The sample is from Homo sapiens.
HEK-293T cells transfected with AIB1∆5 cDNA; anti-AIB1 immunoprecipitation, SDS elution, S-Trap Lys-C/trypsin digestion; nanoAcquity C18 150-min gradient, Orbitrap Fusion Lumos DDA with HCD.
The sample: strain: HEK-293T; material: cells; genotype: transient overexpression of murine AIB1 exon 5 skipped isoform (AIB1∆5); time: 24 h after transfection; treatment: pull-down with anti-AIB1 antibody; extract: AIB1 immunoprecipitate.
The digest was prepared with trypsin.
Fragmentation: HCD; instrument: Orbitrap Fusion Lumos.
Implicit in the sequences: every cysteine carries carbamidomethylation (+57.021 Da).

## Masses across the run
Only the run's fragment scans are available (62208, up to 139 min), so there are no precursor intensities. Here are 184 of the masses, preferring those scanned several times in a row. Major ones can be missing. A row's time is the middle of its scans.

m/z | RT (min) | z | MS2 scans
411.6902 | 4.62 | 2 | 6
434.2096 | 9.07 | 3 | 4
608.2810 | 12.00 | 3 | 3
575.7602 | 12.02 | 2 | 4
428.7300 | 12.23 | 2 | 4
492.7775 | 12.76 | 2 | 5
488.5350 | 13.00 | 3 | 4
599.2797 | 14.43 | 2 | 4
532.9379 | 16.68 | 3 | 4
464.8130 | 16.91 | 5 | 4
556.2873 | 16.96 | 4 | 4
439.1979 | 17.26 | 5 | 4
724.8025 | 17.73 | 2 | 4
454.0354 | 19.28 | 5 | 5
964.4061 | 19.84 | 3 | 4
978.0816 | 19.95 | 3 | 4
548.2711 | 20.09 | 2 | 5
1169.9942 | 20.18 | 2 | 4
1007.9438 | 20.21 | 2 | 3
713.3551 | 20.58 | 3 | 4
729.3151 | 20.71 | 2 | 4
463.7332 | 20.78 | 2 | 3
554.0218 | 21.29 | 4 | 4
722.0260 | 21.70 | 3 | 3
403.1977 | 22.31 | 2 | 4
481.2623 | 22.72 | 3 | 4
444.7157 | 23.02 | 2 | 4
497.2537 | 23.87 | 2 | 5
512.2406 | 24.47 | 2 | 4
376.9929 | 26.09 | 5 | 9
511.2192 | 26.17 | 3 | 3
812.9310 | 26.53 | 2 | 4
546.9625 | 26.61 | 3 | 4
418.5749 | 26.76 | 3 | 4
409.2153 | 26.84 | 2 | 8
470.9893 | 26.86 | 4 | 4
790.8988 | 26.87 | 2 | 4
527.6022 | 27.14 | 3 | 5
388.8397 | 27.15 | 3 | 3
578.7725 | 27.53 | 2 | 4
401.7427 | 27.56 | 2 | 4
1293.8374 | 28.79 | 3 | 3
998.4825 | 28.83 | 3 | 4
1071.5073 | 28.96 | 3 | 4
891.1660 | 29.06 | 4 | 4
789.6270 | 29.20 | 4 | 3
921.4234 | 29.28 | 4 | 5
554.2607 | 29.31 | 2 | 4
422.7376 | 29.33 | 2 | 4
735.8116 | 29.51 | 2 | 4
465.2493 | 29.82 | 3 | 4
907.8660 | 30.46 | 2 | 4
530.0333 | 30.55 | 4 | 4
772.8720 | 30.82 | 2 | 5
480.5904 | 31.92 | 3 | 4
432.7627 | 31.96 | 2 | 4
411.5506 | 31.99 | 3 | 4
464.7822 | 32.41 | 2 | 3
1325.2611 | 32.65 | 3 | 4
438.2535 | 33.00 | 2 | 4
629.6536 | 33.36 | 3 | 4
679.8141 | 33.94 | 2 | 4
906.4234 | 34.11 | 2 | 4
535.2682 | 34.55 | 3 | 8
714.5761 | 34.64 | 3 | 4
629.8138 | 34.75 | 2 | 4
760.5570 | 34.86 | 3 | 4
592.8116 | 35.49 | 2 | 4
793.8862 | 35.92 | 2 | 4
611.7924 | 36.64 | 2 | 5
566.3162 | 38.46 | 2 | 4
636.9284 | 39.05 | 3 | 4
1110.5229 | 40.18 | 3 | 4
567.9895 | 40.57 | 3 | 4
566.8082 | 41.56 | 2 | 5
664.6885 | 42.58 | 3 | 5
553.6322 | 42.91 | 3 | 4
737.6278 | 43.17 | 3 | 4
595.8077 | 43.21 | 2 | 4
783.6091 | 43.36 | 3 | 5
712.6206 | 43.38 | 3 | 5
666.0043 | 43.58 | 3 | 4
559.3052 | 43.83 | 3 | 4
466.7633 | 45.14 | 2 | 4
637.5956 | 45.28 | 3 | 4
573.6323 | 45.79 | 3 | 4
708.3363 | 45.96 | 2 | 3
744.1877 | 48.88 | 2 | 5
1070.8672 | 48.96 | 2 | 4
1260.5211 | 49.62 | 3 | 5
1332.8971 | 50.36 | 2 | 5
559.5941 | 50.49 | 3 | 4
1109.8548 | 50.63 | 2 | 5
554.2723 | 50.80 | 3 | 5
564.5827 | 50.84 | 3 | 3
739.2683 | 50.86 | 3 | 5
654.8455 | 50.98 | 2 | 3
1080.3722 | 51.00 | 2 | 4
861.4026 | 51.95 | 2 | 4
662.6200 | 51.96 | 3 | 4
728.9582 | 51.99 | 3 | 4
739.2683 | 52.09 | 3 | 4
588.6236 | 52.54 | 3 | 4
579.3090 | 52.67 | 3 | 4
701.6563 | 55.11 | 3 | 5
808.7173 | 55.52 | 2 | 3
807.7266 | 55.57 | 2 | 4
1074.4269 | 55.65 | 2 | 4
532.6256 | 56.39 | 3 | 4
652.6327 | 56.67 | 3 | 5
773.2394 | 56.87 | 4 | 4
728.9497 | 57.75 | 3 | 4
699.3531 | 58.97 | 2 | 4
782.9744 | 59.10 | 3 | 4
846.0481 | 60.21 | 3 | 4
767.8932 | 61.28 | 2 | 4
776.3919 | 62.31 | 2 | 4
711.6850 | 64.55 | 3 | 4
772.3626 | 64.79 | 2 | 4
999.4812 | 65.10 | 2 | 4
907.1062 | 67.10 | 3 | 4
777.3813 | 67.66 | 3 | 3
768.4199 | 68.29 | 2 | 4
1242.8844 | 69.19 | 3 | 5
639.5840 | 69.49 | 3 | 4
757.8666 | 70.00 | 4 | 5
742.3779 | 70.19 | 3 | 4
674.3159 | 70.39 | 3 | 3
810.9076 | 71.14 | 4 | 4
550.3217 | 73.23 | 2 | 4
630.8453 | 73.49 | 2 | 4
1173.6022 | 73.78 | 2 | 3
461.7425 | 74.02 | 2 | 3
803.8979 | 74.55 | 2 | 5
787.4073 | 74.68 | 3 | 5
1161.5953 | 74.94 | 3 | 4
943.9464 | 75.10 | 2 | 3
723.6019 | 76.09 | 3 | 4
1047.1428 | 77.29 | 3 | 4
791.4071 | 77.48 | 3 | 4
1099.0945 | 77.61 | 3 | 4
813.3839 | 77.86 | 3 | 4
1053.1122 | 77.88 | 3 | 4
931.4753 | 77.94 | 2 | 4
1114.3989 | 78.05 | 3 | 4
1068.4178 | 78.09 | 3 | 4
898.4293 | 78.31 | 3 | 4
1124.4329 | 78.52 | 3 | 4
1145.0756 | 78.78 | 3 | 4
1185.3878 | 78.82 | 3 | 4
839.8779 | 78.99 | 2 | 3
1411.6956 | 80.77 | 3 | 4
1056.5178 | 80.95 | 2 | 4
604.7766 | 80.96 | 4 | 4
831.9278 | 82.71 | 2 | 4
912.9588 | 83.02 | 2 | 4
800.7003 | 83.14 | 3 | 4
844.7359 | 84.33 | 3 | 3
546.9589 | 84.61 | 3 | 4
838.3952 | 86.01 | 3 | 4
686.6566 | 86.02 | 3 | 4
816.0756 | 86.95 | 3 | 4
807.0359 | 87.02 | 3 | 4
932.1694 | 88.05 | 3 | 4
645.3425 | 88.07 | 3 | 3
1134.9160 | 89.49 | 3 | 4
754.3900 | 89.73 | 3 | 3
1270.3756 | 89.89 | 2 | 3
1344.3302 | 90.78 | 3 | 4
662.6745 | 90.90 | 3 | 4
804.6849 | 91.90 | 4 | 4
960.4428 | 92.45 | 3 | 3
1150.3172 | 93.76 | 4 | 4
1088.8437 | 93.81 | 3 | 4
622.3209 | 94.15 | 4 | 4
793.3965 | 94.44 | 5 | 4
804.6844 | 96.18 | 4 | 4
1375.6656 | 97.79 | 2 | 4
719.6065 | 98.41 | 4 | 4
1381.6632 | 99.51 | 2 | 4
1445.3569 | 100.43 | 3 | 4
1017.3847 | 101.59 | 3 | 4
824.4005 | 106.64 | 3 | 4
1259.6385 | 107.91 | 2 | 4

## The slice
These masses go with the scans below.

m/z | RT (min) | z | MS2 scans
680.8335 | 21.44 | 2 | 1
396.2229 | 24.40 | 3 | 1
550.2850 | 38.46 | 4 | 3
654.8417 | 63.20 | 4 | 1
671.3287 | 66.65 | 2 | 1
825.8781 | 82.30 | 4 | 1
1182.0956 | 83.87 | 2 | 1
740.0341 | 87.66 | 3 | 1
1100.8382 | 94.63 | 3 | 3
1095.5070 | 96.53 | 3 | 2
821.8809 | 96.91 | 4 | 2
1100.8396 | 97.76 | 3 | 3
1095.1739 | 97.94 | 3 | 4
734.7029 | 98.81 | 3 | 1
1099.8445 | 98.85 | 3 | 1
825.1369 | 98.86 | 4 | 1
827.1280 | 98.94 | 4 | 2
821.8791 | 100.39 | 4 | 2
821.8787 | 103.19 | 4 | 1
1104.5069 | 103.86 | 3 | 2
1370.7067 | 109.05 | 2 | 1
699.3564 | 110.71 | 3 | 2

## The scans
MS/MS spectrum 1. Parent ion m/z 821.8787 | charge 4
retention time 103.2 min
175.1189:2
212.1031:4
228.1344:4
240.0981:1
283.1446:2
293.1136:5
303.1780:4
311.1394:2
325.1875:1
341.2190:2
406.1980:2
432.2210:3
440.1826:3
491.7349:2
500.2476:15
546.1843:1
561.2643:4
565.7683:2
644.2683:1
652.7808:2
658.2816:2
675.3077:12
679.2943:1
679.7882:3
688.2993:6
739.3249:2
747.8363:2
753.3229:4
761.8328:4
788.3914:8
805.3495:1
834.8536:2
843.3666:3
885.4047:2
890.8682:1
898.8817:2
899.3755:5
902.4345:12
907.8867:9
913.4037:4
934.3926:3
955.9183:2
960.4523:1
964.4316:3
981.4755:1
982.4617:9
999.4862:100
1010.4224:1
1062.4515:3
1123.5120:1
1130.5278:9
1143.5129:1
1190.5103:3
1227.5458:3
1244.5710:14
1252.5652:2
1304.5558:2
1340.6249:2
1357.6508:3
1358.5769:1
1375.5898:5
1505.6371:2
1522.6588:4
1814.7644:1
Match: ADN[Deamidated]NFNKEQQNAFYEILNMPNLNEEQR [55%]; alternatively ADNN[Deamidated]FNKEQQNAFYEILNMPNLNEEQR [30%]; alternatively ADNNFN[Deamidated]KEQQNAFYEILNMPNLNEEQR [10%]
The fragments leave the site open.
Annotation, assuming the first:
175.12 → y1
212.10 → internal PN
228.13 → internal LN
283.14 → internal FY-28
293.11 → internal YE
303.18 → y2
311.14 → internal FY
325.19 → internal PNL
341.22 → internal ILN
406.20 → internal YEI
432.22 → y3
440.18 → internal FYE
491.73 → y8-17^2+
500.25 → y8^2+
546.18 → b5-17
561.26 → y4
565.77 → y9^2+
644.27 → b11-17^2+
652.78 → b11^2+
658.28 → y5-17
675.31 → y5
679.29 → b12-18^2+
679.79 → b12-17^2+
688.30 → b12^2+
753.32 → b13-17^2+
761.83 → b13^2+
788.39 → y6
805.35 → b7
834.85 → b14-17^2+
843.37 → b14^2+
885.40 → y7-17
898.88 → b15-18^2+
899.38 → b15-17^2+
902.43 → y7
907.89 → b15^2+
934.39 → b8
955.92 → b16-17^2+
964.43 → b16^2+
981.48 → y8-18
982.46 → y8-17
999.49 → y8
1062.45 → b9
1130.53 → y9
1143.51 → b19^2+
1190.51 → b10
1227.55 → y10-17
1244.57 → y10
1304.56 → b11
1340.62 → y11-17
1357.65 → y11
1375.59 → b12
1505.64 → b13-17
1522.66 → b13
1814.76 → b15

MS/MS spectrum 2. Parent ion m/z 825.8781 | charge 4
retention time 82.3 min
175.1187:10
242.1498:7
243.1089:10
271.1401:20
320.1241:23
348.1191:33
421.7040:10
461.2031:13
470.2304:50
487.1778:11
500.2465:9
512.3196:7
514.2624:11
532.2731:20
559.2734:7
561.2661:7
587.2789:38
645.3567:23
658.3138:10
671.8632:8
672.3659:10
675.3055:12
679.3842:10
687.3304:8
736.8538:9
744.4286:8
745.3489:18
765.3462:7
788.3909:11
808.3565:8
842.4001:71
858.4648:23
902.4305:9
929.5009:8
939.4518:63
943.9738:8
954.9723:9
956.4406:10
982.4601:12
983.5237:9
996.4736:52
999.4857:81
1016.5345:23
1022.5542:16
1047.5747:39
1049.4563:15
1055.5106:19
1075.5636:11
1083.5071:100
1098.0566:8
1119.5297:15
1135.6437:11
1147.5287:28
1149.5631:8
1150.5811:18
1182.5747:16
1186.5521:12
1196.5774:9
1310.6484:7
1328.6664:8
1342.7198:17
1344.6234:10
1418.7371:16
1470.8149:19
Match: ADNNFNKEQQN[Deamidated]AFYEILNM[Oxidation]PNLNEEQR [20%]; alternatively ADNN[Deamidated]FNKEQQNAFYEILNM[Oxidation]PNLNEEQR [15%]; alternatively ADNNFN[Deamidated]KEQQNAFYEILNM[Oxidation]PNLNEEQR [15%]; alternatively ADN[Deamidated]NFNKEQQNAFYEILNM[Oxidation]PNLNEEQR [15%]
The fragments leave the site open.
Annotation, assuming the first:
175.12 → y1
500.25 → y8^2+
561.27 → y4
675.31 → y5
687.33 → y11^2+
788.39 → y6
902.43 → y7
982.46 → y8-17
999.49 → y8

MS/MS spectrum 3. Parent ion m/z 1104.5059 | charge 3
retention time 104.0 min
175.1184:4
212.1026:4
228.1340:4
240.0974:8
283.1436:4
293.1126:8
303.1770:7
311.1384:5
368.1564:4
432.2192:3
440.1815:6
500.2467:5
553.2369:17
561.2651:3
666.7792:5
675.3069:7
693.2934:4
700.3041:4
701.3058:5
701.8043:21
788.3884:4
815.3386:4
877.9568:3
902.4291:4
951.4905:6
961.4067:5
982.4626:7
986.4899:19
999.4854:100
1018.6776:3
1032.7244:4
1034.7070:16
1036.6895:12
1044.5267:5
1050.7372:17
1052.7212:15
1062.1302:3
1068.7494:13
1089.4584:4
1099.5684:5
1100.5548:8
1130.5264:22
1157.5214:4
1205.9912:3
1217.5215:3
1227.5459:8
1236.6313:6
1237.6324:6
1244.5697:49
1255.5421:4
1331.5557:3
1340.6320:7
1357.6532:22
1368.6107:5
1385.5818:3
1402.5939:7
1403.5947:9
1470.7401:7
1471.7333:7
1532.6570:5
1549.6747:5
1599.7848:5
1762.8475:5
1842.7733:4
Match: [Formyl]-ADNNFNKEQQNAFYEILNMPNLNEEQR [65%]; alternatively ADNNFNK[Formyl]EQQNAFYEILNMPNLNEEQR [10%]
The fragments leave the site open.
Annotation, assuming the first:
175.12 → y1
212.10 → internal PN
228.13 → internal LN
283.14 → internal FY-28
293.11 → internal YE
303.18 → y2
311.14 → internal FY
432.22 → y3
440.18 → internal FYE
500.25 → y8^2+
561.27 → y4
675.31 → y5
693.29 → b12-17^2+
701.80 → b12^2+
788.39 → y6
815.34 → b7-17
902.43 → y7
961.41 → b8
982.46 → y8-17
999.49 → y8
1089.46 → b9
1130.53 → y9
1217.52 → b10
1227.55 → y10-17
1244.57 → y10
1331.56 → b11
1340.63 → y11-17
1357.65 → y11
1385.58 → b12-17
1402.59 → b12
1403.59 → b12 isotope
1470.74 → y12
1471.73 → y12 isotope
1532.66 → b13-17
1549.67 → b13
1599.78 → y13
1762.85 → y14

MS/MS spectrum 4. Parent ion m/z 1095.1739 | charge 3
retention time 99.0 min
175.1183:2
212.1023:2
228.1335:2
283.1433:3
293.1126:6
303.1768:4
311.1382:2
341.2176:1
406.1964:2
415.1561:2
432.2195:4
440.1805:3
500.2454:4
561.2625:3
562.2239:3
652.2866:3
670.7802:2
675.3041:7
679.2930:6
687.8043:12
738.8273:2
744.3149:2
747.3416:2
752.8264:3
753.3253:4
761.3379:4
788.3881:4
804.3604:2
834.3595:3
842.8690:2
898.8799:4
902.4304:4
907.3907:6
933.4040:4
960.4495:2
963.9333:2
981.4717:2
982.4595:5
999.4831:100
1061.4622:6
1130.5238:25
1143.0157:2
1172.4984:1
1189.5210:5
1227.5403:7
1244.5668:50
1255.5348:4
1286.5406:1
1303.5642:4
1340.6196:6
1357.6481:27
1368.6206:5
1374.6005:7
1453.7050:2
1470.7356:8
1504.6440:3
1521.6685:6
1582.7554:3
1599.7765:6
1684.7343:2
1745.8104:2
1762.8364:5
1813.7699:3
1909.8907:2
Match: ADNNFNKEQQNAFYEILNMPNLNEEQR [99%]
Annotation:
175.12 → y1
212.10 → internal PN
228.13 → internal LN
283.14 → internal FY-28
293.11 → internal YE
303.18 → y2
311.14 → internal FY
341.22 → internal ILN
406.20 → internal YEI
415.16 → b4
432.22 → y3
440.18 → internal FYE
500.25 → y8^2+
561.26 → y4
562.22 → b5
652.29 → b11^2+
675.30 → y5
679.29 → b12-17^2+
687.80 → b12^2+
752.83 → b13-17^2+
753.33 → b13-17^2+ isotope
761.34 → b13^2+
788.39 → y6
804.36 → b7
834.36 → b14-17^2+
842.87 → b14^2+
898.88 → b15-17^2+
902.43 → y7
907.39 → b15^2+
933.40 → b8
963.93 → b16^2+
981.47 → y8-18
982.46 → y8-17
999.48 → y8
1061.46 → b9
1130.52 → y9
1143.02 → b19^2+
1172.50 → b10-17
1189.52 → b10
1227.54 → y10-17
1244.57 → y10
1286.54 → b11-17
1303.56 → b11
1340.62 → y11-17
1357.65 → y11
1374.60 → b12
1453.71 → y12-17
1470.74 → y12
1504.64 → b13-17
1521.67 → b13
1582.76 → y13-17
1599.78 → y13
1684.73 → b14
1745.81 → y14-17
1762.84 → y14
1813.77 → b15
1909.89 → y15

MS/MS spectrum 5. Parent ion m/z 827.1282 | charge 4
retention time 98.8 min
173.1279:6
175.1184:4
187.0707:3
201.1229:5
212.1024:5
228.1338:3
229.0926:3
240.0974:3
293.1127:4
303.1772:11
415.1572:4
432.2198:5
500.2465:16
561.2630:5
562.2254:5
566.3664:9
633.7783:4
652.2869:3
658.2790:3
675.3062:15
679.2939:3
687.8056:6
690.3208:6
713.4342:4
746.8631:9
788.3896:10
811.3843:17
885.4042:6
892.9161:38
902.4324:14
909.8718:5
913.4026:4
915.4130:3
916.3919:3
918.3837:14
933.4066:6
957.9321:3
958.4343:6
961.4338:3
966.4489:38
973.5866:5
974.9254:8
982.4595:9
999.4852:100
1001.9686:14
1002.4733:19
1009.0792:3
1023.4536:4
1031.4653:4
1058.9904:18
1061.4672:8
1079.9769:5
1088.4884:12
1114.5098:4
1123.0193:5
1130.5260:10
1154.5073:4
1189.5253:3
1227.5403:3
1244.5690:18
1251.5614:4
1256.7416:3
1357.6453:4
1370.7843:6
Compared with scan 4, the neutral mass is about 21.98 Da heavier. Recurring here: scan 4's y5, y6, y7, y8, y8^2+, y9, y10 and y11. Shifted by that mass, divided by the ion's charge: scan 4's b15^2+ to 918.38, b16^2+ to 974.93.
Match: ADNNFNKEQQNAFYEILNMPNLNEEQR with a sodium ion in place of a proton (+21.982 Da) (unlocalised) [90%]
Annotation:
175.12 → y1
187.07 → b2
212.10 → internal PN
228.13 → internal LN
229.09 → internal NN
303.18 → y2
415.16 → b4
432.22 → y3
500.25 → y8^2+
561.26 → y4
562.23 → b5
652.29 → b11^2+
658.28 → y5-17
675.31 → y5
679.29 → b12-17^2+
687.81 → b12^2+
788.39 → y6
811.38 → y13^2+
885.40 → y7-17
892.92 → y14^2+
902.43 → y7
909.87 → b15-17^2+
918.38 → b15^2+
933.41 → b8
957.93 → y15-17^2+
958.43 → y15-17^2+ isotope
966.45 → y15^2+
974.93 → b16^2+
982.46 → y8-17
999.49 → y8
1001.97 → y16^2+
1002.47 → y24^3+
1031.47 → b17^2+
1058.99 → y17^2+
1061.47 → b9
1079.98 → b18-17^2+
1088.49 → b18^2+
1114.51 → y18-17^2+
1123.02 → y18^2+
1130.53 → y9
1189.53 → b10
1227.54 → y10-17
1244.57 → y10
1251.56 → y20^2+
1357.65 → y11

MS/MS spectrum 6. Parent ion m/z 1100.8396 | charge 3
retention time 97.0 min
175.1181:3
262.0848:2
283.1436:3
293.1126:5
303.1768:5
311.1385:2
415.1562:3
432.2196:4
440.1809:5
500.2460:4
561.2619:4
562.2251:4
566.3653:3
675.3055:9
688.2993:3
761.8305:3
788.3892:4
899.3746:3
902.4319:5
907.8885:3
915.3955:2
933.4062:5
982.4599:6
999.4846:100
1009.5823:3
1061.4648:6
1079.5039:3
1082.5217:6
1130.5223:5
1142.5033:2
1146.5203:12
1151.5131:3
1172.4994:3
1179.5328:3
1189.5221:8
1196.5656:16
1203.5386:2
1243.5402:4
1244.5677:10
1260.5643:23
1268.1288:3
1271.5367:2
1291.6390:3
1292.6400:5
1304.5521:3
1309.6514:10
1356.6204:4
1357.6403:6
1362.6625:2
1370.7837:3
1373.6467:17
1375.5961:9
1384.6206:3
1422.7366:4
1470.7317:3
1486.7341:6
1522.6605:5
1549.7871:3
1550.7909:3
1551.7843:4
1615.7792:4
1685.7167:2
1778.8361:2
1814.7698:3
Relative to scan 4, the neutral mass is about 17.00 Da heavier. Shared peaks include that scan's y2, y3, y4, y5, y6, y7, y8 and y8^2+. Moved by the same mass, divided by the ion's charge: scan 4's b19^2+ to 1151.51.
Match: ADNNFNKEQQN[Deamidated]AFYEILNM[Oxidation]PNLNEEQR [90%]
Annotation:
175.12 → y1
262.08 → internal NM[Oxidation]
283.14 → internal FY-28
293.11 → internal YE
303.18 → y2
311.14 → internal FY
415.16 → b4
432.22 → y3
440.18 → internal FYE
500.25 → y8^2+
561.26 → y4
562.23 → b5
675.31 → y5
688.30 → b12^2+
761.83 → b13^2+
788.39 → y6
899.37 → b15-17^2+
902.43 → y7
907.89 → b15^2+
915.40 → b8-18
933.41 → b8
982.46 → y8-17
999.48 → y8
1061.46 → b9
1079.50 → parent-64^3+
1082.52 → y9-64
1142.50 → b19-18^2+
1146.52 → y9
1151.51 → b19^2+
1172.50 → b10-17
1189.52 → b10
1196.57 → y10-64
1243.54 → y10-17
1260.56 → y10
1304.55 → b11
1309.65 → y11-64
1356.62 → y11-17
1373.65 → y11
1375.60 → b12
1422.74 → y12-64
1486.73 → y12
1522.66 → b13
1551.78 → y13-64
1615.78 → y13
1685.72 → b14
1778.84 → y14
1814.77 → b15

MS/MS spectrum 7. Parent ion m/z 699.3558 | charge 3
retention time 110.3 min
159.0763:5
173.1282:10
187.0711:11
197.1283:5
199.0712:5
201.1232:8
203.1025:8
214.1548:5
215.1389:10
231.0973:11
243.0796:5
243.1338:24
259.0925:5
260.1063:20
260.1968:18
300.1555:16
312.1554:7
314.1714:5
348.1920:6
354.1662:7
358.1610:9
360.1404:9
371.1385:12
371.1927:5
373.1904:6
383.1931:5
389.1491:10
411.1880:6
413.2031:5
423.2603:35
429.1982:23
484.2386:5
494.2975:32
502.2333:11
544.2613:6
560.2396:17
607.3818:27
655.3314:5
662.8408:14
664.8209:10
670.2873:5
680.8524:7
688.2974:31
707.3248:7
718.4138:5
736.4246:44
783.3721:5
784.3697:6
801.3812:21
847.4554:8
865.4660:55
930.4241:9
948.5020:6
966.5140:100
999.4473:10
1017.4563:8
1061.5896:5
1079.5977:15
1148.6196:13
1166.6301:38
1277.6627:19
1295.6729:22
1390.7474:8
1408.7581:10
Match: ADLEMQIESLTEELAYLK [99%]
Annotation:
159.08 → a2
173.13 → internal SL-28
187.07 → b2
197.13 → internal LT-18
201.12 → internal SL
203.10 → internal TE-28
215.14 → internal LT
231.10 → internal TE
243.13 → internal LE
259.09 → internal EE
260.11 → internal MQ
260.20 → y2
300.16 → b3
314.17 → internal ELA
348.19 → internal LAY
358.16 → internal DLE
360.14 → internal TEE
371.14 → internal EMQ-18
371.19 → internal QIE
373.19 → internal MQI
389.15 → internal EMQ
411.19 → b4-18
423.26 → y3
429.20 → b4
494.30 → y4
502.23 → internal LEMQ
560.24 → b5
607.38 → y5
670.29 → b6-18
688.30 → b6
718.41 → y6-18
736.42 → y6
783.37 → b7-18
801.38 → b7
847.46 → y7-18
865.47 → y7
930.42 → b8
948.50 → y8-18
966.51 → y8
999.45 → b9-18
1017.46 → b9
1061.59 → y9-18
1079.60 → y9
1148.62 → y10-18
1166.63 → y10
1277.66 → y11-18
1295.67 → y11
1390.75 → y12-18
1408.76 → y12

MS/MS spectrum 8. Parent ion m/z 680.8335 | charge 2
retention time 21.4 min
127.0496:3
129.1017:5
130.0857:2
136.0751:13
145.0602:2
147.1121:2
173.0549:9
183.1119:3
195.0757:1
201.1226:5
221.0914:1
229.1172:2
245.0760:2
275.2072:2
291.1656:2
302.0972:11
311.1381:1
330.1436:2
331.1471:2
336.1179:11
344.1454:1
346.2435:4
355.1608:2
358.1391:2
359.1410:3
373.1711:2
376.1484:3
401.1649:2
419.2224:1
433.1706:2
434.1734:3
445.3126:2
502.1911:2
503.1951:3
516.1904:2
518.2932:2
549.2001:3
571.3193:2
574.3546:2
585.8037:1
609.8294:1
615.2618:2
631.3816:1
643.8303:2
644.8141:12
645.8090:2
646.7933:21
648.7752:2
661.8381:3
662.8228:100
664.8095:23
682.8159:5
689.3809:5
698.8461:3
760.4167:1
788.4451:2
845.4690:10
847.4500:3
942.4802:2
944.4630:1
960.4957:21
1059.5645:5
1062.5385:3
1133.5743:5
Match: GDEVDGVDEVAKK [99%]
Annotation:
129.10 → y1-18
130.09 → y1-17
145.06 → a2
147.11 → y1
173.05 → b2
275.21 → y2
302.10 → b3
344.15 → internal DEV
346.24 → y3
373.17 → a4
401.16 → b4
445.31 → y4
516.19 → b5
574.35 → y5
585.80 → y11-18^2+
689.38 → y6
788.45 → y7
845.47 → y8
942.48 → y9-18
960.50 → y9
1059.56 → y10
Probably co-isolated: EVATNSELVQSGK (2+, m/z 681.35): b2 229.12, y3 291.17, y4 419.22, y5 518.29, y7 760.42, y8 847.45, y10 1062.54, y11 1133.57

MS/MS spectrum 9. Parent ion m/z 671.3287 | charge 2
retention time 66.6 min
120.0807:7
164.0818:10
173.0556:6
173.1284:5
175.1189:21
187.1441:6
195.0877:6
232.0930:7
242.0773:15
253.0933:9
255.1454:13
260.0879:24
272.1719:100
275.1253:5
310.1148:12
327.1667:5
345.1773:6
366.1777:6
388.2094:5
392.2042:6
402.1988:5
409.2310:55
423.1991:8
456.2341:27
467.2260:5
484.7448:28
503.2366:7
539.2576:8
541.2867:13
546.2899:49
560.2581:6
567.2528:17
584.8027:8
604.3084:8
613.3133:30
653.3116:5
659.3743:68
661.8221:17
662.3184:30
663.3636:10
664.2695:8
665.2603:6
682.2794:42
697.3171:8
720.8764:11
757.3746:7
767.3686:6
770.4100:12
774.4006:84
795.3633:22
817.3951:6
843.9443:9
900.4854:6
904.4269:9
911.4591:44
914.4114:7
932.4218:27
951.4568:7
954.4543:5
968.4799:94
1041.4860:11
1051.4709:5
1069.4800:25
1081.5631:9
Match: RMNTGEKTTM[Oxidation]R at M+1 [65%]
Annotation:
175.12 → y1
423.20 → y3
503.24 → b4
560.26 → b5
661.82 → parent-18^2+
662.32 → parent-18^2+ isotope
817.40 → b7

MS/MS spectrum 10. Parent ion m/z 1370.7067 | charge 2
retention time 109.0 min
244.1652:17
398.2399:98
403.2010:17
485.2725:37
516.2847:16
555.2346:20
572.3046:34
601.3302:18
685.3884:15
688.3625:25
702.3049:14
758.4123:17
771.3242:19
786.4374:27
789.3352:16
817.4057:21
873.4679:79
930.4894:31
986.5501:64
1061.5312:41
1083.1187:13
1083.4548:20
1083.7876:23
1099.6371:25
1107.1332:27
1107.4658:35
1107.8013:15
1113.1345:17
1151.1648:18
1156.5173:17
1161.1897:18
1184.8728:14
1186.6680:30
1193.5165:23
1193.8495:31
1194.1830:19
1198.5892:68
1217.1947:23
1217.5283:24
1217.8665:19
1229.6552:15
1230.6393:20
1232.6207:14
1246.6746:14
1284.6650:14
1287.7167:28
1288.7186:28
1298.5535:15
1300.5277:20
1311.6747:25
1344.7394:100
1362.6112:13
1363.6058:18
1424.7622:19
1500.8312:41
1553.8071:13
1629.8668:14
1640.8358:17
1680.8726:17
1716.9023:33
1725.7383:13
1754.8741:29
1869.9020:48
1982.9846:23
Match: ITGMLLEIDNSELLHMLESPESLR [90%]
Annotation:
244.17 → a3
403.20 → b4
516.28 → b5
601.33 → y5
688.36 → y6
758.41 → b7
817.41 → y7
930.49 → y8
1061.53 → y9
1198.59 → y10
1311.67 → y11
1424.76 → y12
1553.81 → y13
1640.84 → y14
1754.87 → y15
1869.90 → y16
1982.98 → y17

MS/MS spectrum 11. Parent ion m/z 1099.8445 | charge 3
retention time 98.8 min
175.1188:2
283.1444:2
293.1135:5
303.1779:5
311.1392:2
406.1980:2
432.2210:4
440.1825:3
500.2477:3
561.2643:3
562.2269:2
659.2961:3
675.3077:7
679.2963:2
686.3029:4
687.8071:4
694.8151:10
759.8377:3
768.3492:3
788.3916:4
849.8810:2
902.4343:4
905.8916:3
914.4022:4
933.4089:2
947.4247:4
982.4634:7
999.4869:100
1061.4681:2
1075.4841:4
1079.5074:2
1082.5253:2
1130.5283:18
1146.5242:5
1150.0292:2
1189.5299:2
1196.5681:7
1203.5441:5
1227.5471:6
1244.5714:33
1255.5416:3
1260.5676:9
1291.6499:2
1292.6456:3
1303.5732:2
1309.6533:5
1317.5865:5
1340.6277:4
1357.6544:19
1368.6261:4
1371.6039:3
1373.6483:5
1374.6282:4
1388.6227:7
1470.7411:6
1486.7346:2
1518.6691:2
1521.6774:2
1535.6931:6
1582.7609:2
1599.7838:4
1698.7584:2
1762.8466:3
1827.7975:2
Compared with scan 4, the neutral mass is about 14.01 Da heavier. Shared peaks include that scan's y8, y8^2+, y9, y10, y11, y12, y13 and y14. Shifted by that mass, divided by the ion's charge: that scan's b8 to 947.42, b9 to 1075.48, b10 to 1203.54, b11 to 1317.59, b11^2+ to 659.30.
Match: ADNNFNK[Methyl]EQQNAFYEILNMPNLNEEQR [55%]; alternatively ADNNFNKE[Methyl]QQNAFYEILNMPNLNEEQR [30%]
The fragments leave the site open.
Annotation, assuming the first:
175.12 → y1
283.14 → internal FY-28
293.11 → internal YE
303.18 → y2
311.14 → internal FY
406.20 → internal YEI
432.22 → y3
440.18 → internal FYE
500.25 → y8^2+
561.26 → y4
562.23 → b5
659.30 → b11^2+
675.31 → y5
686.30 → b12-17^2+
694.82 → b12^2+
759.84 → b13-17^2+
768.35 → b13^2+
788.39 → y6
849.88 → b14^2+
902.43 → y7
905.89 → b15-17^2+
914.40 → b15^2+
947.42 → b8
982.46 → y8-17
999.49 → y8
1075.48 → b9
1130.53 → y9
1150.03 → b19^2+
1203.54 → b10
1227.55 → y10-17
1244.57 → y10
1317.59 → b11
1340.63 → y11-17
1357.65 → y11
1371.60 → b12-17
1388.62 → b12
1470.74 → y12
1518.67 → b13-17
1535.69 → b13
1582.76 → y13-17
1599.78 → y13
1698.76 → b14
1762.85 → y14
1827.80 → b15

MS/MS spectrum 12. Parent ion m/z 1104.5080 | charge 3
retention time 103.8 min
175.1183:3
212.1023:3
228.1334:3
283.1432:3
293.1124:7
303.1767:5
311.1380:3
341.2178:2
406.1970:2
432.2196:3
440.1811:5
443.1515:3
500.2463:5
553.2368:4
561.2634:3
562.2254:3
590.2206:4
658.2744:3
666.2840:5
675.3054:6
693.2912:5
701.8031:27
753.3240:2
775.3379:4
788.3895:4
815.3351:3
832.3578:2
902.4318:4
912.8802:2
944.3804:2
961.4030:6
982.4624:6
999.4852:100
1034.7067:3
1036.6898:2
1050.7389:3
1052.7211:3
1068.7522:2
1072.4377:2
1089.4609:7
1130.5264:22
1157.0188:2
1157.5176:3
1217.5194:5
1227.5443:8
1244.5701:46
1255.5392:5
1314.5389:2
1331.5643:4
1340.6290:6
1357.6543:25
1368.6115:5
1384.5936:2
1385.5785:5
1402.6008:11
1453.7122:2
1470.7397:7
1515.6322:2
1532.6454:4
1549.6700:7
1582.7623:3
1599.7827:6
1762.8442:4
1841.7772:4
Against scan 4, the neutral mass is about 28.00 Da heavier. Recurring here: scan 4's y8, y8^2+, y9, y10, y11, y12, y13 and y14. Moved by the same mass: that scan's b4 to 443.15, b5 to 590.22, b7 to 832.36, b8 to 961.40, b9 to 1089.46.
Match: [Formyl]-ADNNFNKEQQNAFYEILNMPNLNEEQR [85%]
Annotation:
175.12 → y1
212.10 → internal PN
228.13 → internal LN
283.14 → internal FY-28
293.11 → internal YE
303.18 → y2
311.14 → internal FY
341.22 → internal ILN
406.20 → internal YEI
432.22 → y3
440.18 → internal FYE
443.15 → b4
500.25 → y8^2+
561.26 → y4
562.23 → a5
590.22 → b5
658.27 → y5-17
666.28 → b11^2+
675.31 → y5
693.29 → b12-17^2+
701.80 → b12^2+
775.34 → b13^2+
788.39 → y6
815.34 → b7-17
832.36 → b7
902.43 → y7
912.88 → b15-17^2+
944.38 → b8-17
961.40 → b8
982.46 → y8-17
999.49 → y8
1072.44 → b9-17
1089.46 → b9
1130.53 → y9
1157.02 → b19^2+
1157.52 → b19^2+ isotope
1217.52 → b10
1227.54 → y10-17
1244.57 → y10
1314.54 → b11-17
1331.56 → b11
1340.63 → y11-17
1357.65 → y11
1384.59 → b12-18
1385.58 → b12-17
1402.60 → b12
1453.71 → y12-17
1470.74 → y12
1532.65 → b13-17
1549.67 → b13
1582.76 → y13-17
1599.78 → y13
1762.84 → y14
1841.78 → b15

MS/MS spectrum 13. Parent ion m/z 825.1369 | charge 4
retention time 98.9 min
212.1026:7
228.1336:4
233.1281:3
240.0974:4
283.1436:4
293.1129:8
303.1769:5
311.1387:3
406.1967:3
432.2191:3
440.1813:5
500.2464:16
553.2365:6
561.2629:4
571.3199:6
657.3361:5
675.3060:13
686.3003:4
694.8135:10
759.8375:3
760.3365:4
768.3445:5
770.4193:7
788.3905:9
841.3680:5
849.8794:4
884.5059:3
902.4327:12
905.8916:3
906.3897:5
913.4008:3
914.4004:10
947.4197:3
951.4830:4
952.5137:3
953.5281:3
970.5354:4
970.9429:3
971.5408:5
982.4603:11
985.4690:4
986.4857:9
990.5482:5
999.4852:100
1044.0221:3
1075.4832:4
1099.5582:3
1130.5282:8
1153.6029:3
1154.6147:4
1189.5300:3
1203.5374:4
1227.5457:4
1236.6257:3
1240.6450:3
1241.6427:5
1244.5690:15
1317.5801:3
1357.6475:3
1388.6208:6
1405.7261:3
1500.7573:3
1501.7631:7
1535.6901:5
Match: ADNNFNK[Methyl]EQQNAFYEILNMPNLNEEQR [40%]; alternatively ADNNFNKE[Methyl]QQNAFYEILNMPNLNEEQR [20%]; alternatively AD[Methyl]NNFNKEQQNAFYEILNMPNLNEEQR [20%]
The fragments leave the site open.
Annotation, assuming the first:
212.10 → internal PN
228.13 → internal LN
283.14 → internal FY-28
293.11 → internal YE
303.18 → y2
311.14 → internal FY
406.20 → internal YEI
432.22 → y3
440.18 → internal FYE
500.25 → y8^2+
561.26 → y4
675.31 → y5
686.30 → b12-17^2+
694.81 → b12^2+
759.84 → b13-17^2+
760.34 → b13-17^2+ isotope
768.34 → b13^2+
788.39 → y6
841.37 → b14-17^2+
849.88 → b14^2+
902.43 → y7
905.89 → b15-17^2+
906.39 → b15-17^2+ isotope
914.40 → b15^2+
947.42 → b8
970.94 → b16^2+
982.46 → y8-17
999.49 → y8
1075.48 → b9
1130.53 → y9
1203.54 → b10
1227.55 → y10-17
1244.57 → y10
1317.58 → b11
1357.65 → y11
1388.62 → b12
1535.69 → b13

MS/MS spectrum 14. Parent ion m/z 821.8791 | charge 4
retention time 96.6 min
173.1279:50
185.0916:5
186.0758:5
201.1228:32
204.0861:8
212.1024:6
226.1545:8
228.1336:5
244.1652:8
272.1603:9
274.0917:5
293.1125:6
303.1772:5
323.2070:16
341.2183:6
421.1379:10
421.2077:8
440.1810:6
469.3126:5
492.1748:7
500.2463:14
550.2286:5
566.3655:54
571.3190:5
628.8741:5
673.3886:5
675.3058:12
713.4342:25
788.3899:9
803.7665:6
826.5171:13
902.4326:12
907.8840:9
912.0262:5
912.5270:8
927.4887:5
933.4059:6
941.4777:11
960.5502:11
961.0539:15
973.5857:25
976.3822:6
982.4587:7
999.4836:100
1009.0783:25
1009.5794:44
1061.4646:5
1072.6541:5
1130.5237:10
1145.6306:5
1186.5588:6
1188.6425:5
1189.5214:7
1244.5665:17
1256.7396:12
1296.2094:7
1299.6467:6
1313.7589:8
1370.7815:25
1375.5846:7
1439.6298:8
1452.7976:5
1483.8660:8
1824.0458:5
Against scan 4, this peptide measures about 0.99 Da heavier. Shared peaks include that scan's y2, y5, y6, y7, y8, y8^2+, y9 and y10. Shifted by that mass, divided by the ion's charge: that scan's b12 to 1375.58, b15^2+ to 907.88.
Match: ADNNFNKEQQN[Deamidated]AFYEILNMPNLNEEQR [85%]
Annotation:
303.18 → y2
341.22 → internal ILN
440.18 → internal FYE
500.25 → y8^2+
675.31 → y5
788.39 → y6
902.43 → y7
907.88 → b15^2+
933.41 → b8
982.46 → y8-17
999.48 → y8
1061.46 → b9
1130.52 → y9
1189.52 → b10
1244.57 → y10
1375.58 → b12

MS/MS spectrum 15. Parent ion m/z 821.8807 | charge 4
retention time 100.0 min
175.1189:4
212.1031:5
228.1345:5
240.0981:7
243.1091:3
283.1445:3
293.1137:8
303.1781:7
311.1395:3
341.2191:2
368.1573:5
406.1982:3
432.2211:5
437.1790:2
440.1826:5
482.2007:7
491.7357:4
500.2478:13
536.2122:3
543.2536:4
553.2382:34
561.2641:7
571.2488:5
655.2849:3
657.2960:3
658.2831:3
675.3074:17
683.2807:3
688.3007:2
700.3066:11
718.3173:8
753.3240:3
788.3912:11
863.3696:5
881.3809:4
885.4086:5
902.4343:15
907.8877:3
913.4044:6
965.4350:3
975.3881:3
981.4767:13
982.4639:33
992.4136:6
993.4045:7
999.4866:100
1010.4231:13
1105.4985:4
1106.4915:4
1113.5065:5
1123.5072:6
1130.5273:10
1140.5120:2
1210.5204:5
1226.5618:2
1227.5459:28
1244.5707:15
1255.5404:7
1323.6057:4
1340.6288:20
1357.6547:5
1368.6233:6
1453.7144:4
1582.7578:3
Match: ADNNFNKEQQN[Deamidated]AFYEILNMPNLNEEQR [20%]; alternatively ADNNFN[Deamidated]KEQQNAFYEILNMPNLNEEQR [20%]; alternatively ADN[Deamidated]NFNKEQQNAFYEILNMPNLNEEQR [20%]; alternatively ADNN[Deamidated]FNKEQQNAFYEILNMPNLNEEQR [20%]
The fragments leave the site open.
Annotation, assuming the first:
175.12 → y1
212.10 → internal PN
228.13 → internal LN
283.14 → internal FY-28
293.11 → internal YE
303.18 → y2
311.14 → internal FY
341.22 → internal ILN
406.20 → internal YEI
432.22 → y3
440.18 → internal FYE
491.74 → y8-17^2+
500.25 → y8^2+
543.25 → y4-18
561.26 → y4
657.30 → y5-18
658.28 → y5-17
675.31 → y5
688.30 → b12^2+
753.32 → b13-17^2+
788.39 → y6
885.41 → y7-17
902.43 → y7
907.89 → b15^2+
981.48 → y8-18
982.46 → y8-17
999.49 → y8
1113.51 → y9-17
1130.53 → y9
1226.56 → y10-18
1227.55 → y10-17
1244.57 → y10
1340.63 → y11-17
1357.65 → y11
1453.71 → y12-17
1582.76 → y13-17

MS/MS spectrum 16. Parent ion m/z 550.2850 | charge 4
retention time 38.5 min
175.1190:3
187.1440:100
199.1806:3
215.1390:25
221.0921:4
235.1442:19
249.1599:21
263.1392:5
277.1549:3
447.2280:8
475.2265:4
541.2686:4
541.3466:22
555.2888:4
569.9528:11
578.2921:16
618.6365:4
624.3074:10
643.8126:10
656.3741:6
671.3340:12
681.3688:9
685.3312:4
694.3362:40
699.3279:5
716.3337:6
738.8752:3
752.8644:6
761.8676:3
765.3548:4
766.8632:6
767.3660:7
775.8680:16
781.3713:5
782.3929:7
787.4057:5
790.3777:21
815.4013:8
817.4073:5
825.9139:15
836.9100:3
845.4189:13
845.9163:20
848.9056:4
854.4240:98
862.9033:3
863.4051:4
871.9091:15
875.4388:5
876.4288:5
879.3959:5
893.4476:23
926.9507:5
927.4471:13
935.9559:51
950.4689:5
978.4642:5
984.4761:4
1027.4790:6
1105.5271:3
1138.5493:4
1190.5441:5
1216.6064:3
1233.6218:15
Match: unidentified

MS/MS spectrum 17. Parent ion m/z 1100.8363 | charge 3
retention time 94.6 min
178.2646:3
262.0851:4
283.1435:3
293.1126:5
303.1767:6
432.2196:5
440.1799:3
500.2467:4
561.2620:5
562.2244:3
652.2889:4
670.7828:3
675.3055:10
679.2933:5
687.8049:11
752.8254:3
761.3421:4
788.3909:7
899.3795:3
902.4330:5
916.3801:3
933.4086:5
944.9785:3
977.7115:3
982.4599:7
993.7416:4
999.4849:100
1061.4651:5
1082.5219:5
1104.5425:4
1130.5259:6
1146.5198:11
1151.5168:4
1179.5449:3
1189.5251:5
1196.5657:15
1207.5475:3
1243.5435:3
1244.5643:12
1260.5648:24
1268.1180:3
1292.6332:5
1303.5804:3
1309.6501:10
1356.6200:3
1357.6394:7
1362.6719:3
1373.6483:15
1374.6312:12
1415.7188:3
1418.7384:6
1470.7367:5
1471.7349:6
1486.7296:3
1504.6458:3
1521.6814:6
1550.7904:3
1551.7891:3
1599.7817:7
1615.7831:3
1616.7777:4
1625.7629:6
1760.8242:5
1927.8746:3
Match: ADNNFNKEQQNAFYEILNM[Oxidation]PNLNEEQR at M+1 [80%]
Annotation:
262.09 → internal NM[Oxidation]
293.11 → internal YE
303.18 → y2
432.22 → y3
440.18 → internal FYE
500.25 → y8^2+
561.26 → y4
562.22 → b5
652.29 → b11^2+
675.31 → y5
679.29 → b12-17^2+
687.80 → b12^2+
752.83 → b13-17^2+
761.34 → b13^2+
788.39 → y6
902.43 → y7
916.38 → b8-17
933.41 → b8
982.46 → y8-17
999.48 → y8
1061.47 → b9
1082.52 → y9-64
1146.52 → y9
1189.53 → b10
1196.57 → y10-64
1243.54 → y10-17
1260.56 → y10
1309.65 → y11-64
1356.62 → y11-17
1373.65 → y11
1486.73 → y12
1504.65 → b13-17
1521.68 → b13
1615.78 → y13
1616.78 → y13 isotope
1760.82 → y14-18

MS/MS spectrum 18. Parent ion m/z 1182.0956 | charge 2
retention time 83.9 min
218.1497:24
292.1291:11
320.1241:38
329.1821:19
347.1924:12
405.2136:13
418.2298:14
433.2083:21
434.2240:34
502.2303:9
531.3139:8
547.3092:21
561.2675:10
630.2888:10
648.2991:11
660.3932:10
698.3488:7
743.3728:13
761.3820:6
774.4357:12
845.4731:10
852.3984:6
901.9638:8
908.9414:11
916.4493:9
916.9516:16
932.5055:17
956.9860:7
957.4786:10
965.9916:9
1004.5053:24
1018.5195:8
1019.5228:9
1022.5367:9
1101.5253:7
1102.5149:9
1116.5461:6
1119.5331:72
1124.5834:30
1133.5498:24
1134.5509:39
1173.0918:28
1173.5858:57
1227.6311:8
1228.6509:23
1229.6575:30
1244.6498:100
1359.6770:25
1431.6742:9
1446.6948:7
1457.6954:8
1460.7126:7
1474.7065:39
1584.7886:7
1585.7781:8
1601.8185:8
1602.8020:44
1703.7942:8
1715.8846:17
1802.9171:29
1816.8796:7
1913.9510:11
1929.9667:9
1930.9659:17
Match: unknown

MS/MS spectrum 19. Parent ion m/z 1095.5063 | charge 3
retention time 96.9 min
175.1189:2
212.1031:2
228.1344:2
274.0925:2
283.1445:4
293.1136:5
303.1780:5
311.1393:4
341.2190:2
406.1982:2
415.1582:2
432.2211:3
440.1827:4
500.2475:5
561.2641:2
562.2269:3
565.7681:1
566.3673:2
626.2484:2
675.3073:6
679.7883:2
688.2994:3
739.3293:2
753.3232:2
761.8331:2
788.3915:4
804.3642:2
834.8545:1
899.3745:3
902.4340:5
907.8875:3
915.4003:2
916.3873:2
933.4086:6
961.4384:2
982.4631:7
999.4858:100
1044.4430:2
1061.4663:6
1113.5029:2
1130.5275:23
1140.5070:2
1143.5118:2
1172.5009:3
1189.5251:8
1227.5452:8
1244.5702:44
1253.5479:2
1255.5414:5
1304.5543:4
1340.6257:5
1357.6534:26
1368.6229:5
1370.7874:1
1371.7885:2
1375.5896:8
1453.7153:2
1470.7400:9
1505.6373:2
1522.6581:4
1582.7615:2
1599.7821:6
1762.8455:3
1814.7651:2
The same neutral mass as scan 14, in a different charge state and at about the same time. The peaks in common include that scan's y2, y5, y6, y7, y8, y8^2+, y9 and y10.
Match: ADNNFNKEQQN[Deamidated]AFYEILNMPNLNEEQR [98%]
Annotation:
175.12 → y1
212.10 → internal PN
228.13 → internal LN
283.14 → internal FY-28
293.11 → internal YE
303.18 → y2
311.14 → internal FY
341.22 → internal ILN
406.20 → internal YEI
415.16 → b4
432.22 → y3
440.18 → internal FYE
500.25 → y8^2+
561.26 → y4
562.23 → b5
565.77 → y9^2+
675.31 → y5
679.79 → b12-17^2+
688.30 → b12^2+
753.32 → b13-17^2+
761.83 → b13^2+
788.39 → y6
804.36 → b7
834.85 → b14-17^2+
899.37 → b15-17^2+
902.43 → y7
907.89 → b15^2+
915.40 → b8-18
916.39 → b8-17
933.41 → b8
982.46 → y8-17
999.49 → y8
1044.44 → b9-17
1061.47 → b9
1113.50 → y9-17
1130.53 → y9
1143.51 → b19^2+
1172.50 → b10-17
1189.53 → b10
1227.55 → y10-17
1244.57 → y10
1304.55 → b11
1340.63 → y11-17
1357.65 → y11
1375.59 → b12
1453.72 → y12-17
1470.74 → y12
1505.64 → b13-17
1522.66 → b13
1582.76 → y13-17
1599.78 → y13
1762.85 → y14
1814.77 → b15

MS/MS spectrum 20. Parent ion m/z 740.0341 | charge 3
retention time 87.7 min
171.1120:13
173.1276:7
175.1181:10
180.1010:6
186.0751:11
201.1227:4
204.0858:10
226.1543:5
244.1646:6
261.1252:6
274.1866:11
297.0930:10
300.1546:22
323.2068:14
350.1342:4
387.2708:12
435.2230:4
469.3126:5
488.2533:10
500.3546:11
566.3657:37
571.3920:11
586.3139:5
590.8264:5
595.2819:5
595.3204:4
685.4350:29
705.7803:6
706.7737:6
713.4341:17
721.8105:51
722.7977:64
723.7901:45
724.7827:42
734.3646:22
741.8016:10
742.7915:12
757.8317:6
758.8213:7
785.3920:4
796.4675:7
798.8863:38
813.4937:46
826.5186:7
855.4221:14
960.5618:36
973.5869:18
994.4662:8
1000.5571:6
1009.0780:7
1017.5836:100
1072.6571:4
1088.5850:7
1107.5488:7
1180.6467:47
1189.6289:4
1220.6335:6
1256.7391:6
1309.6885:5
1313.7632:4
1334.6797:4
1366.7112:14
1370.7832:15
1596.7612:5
Match: RIPIHNEDITYDELVLM[Oxidation]M [65%]; alternatively RIPIHNEDITYDELVLMM[Oxidation] [20%]
The fragments leave the site open.
Annotation, assuming the first:
175.12 → b3-18^2+
297.09 → y2
488.25 → b8^2+
586.31 → b10-18^2+
595.32 → b10^2+
734.36 → b12^2+
798.89 → b13^2+
855.42 → b14^2+
1088.59 → b9
1189.63 → b10
1334.68 → b11-18
1596.76 → b13

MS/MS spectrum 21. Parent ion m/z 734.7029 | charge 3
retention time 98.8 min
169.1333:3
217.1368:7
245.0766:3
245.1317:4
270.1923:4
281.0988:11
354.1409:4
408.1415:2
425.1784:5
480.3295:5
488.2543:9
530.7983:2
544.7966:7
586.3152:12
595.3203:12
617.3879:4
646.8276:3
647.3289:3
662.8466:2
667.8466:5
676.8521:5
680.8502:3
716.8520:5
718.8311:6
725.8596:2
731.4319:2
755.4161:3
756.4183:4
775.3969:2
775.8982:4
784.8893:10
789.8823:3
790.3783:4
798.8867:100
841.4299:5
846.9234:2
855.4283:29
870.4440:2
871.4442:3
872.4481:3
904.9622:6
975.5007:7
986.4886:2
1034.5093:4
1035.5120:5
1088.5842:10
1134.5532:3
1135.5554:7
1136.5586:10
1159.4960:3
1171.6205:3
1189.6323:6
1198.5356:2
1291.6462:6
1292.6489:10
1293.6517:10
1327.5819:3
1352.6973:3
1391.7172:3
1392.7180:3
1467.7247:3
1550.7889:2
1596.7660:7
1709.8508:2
Match: RIPIHNEDITYDELVLMM [99%]
Annotation:
217.14 → internal LM-28
245.08 → internal ED
245.13 → internal LM
270.19 → b2
281.10 → y2
408.14 → internal YDE
480.33 → b4
488.25 → b8^2+
544.80 → b9^2+
586.32 → b10-18^2+
595.32 → b10^2+
617.39 → b5
667.85 → b11-18^2+
676.85 → b11^2+
731.43 → b6
789.88 → b13-18^2+
790.38 → b13-17^2+
798.89 → b13^2+
846.92 → b14-17^2+
855.43 → b14^2+
904.96 → b15^2+
975.50 → b8
1088.58 → b9
1171.62 → b10-18
1189.63 → b10
1352.70 → b11
1467.72 → b12
1596.77 → b13
1709.85 → b14

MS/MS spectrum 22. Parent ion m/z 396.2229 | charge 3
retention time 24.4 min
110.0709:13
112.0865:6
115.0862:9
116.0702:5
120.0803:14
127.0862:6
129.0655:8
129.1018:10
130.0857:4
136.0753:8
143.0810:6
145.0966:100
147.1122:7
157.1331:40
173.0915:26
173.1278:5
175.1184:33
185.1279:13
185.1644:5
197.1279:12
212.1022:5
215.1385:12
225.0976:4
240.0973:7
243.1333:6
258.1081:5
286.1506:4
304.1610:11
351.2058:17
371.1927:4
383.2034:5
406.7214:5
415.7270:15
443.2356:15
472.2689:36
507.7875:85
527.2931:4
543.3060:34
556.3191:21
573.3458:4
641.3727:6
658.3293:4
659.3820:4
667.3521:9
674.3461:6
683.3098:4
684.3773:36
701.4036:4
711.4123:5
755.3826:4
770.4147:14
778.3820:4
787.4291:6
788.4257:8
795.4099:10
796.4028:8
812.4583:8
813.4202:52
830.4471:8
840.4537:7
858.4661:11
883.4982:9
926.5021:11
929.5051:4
Match: TAALEQLRER [99%]
Annotation:
112.09 → imm(R-17)
115.09 → internal AA-28
143.08 → internal AA
145.10 → a2
157.13 → internal AL-28
173.09 → b2
175.12 → y1
185.13 → internal AL
215.14 → internal LE-28
240.10 → internal EQ-18
243.13 → internal LE
258.11 → internal EQ
286.15 → y2-18
304.16 → y2
351.21 → y5^2+
371.19 → internal LEQ
406.72 → y6-18^2+
415.73 → y6^2+
443.24 → y3-17
472.27 → y7^2+
507.79 → y8^2+
527.29 → internal EQLR
543.31 → y9^2+
556.32 → y4-17
573.35 → y4
684.38 → y5-17
701.40 → y5
813.42 → y6-17
830.45 → y6
883.50 → b8
926.50 → y7-17

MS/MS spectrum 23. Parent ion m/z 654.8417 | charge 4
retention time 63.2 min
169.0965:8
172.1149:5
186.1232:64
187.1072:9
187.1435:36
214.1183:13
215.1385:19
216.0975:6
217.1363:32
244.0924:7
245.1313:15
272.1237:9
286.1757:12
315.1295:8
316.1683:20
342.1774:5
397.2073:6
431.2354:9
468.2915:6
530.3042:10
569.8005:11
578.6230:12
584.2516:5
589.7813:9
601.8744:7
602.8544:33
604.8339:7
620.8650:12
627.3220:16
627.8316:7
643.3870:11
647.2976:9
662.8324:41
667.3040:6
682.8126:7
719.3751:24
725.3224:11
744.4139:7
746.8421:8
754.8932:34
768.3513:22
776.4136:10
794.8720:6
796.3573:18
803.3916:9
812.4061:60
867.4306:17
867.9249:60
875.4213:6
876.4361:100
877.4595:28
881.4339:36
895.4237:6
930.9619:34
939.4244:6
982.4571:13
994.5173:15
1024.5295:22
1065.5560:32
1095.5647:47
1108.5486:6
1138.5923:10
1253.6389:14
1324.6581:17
Match: not identified

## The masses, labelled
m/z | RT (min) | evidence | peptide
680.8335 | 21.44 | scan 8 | GDEVDGVDEVAKK
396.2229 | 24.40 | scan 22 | TAALEQLRER
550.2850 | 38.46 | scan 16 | unlabelled
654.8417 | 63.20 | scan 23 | unlabelled
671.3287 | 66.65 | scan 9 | RMNTGEKTTM[Oxidation]R at M+1 (uncertain)
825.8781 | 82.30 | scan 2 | ADNNFNKEQQN[Deamidated]AFYEILNM[Oxidation]PNLNEEQR (only a guess)
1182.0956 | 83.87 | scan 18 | unlabelled
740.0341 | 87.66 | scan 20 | RIPIHNEDITYDELVLM[Oxidation]M (site uncertain)
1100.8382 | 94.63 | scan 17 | ADNNFNKEQQNAFYEILNM[Oxidation]PNLNEEQR at M+1 (uncertain)
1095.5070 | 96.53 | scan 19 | ADNNFNKEQQN[Deamidated]AFYEILNMPNLNEEQR
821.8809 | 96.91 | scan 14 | ADNNFNKEQQN[Deamidated]AFYEILNMPNLNEEQR
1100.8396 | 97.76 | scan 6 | ADNNFNKEQQN[Deamidated]AFYEILNM[Oxidation]PNLNEEQR
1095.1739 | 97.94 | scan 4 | ADNNFNKEQQNAFYEILNMPNLNEEQR
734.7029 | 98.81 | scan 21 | RIPIHNEDITYDELVLMM
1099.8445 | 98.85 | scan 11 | ADNNFNK[Methyl]EQQNAFYEILNMPNLNEEQR (site uncertain)
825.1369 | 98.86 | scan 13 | ADNNFNK[Methyl]EQQNAFYEILNMPNLNEEQR (site uncertain)
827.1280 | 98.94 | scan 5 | ADNNFNKEQQNAFYEILNMPNLNEEQR, carrying a sodium ion in place of a proton (+21.982 Da) at an undetermined site
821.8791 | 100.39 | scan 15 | ADNNFNKEQQN[Deamidated]AFYEILNMPNLNEEQR (only a guess)
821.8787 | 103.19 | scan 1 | ADN[Deamidated]NFNKEQQNAFYEILNMPNLNEEQR (site uncertain)
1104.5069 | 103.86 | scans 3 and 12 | [Formyl]-ADNNFNKEQQNAFYEILNMPNLNEEQR
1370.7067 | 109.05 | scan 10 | ITGMLLEIDNSELLHMLESPESLR
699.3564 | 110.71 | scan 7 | ADLEMQIESLTEELAYLK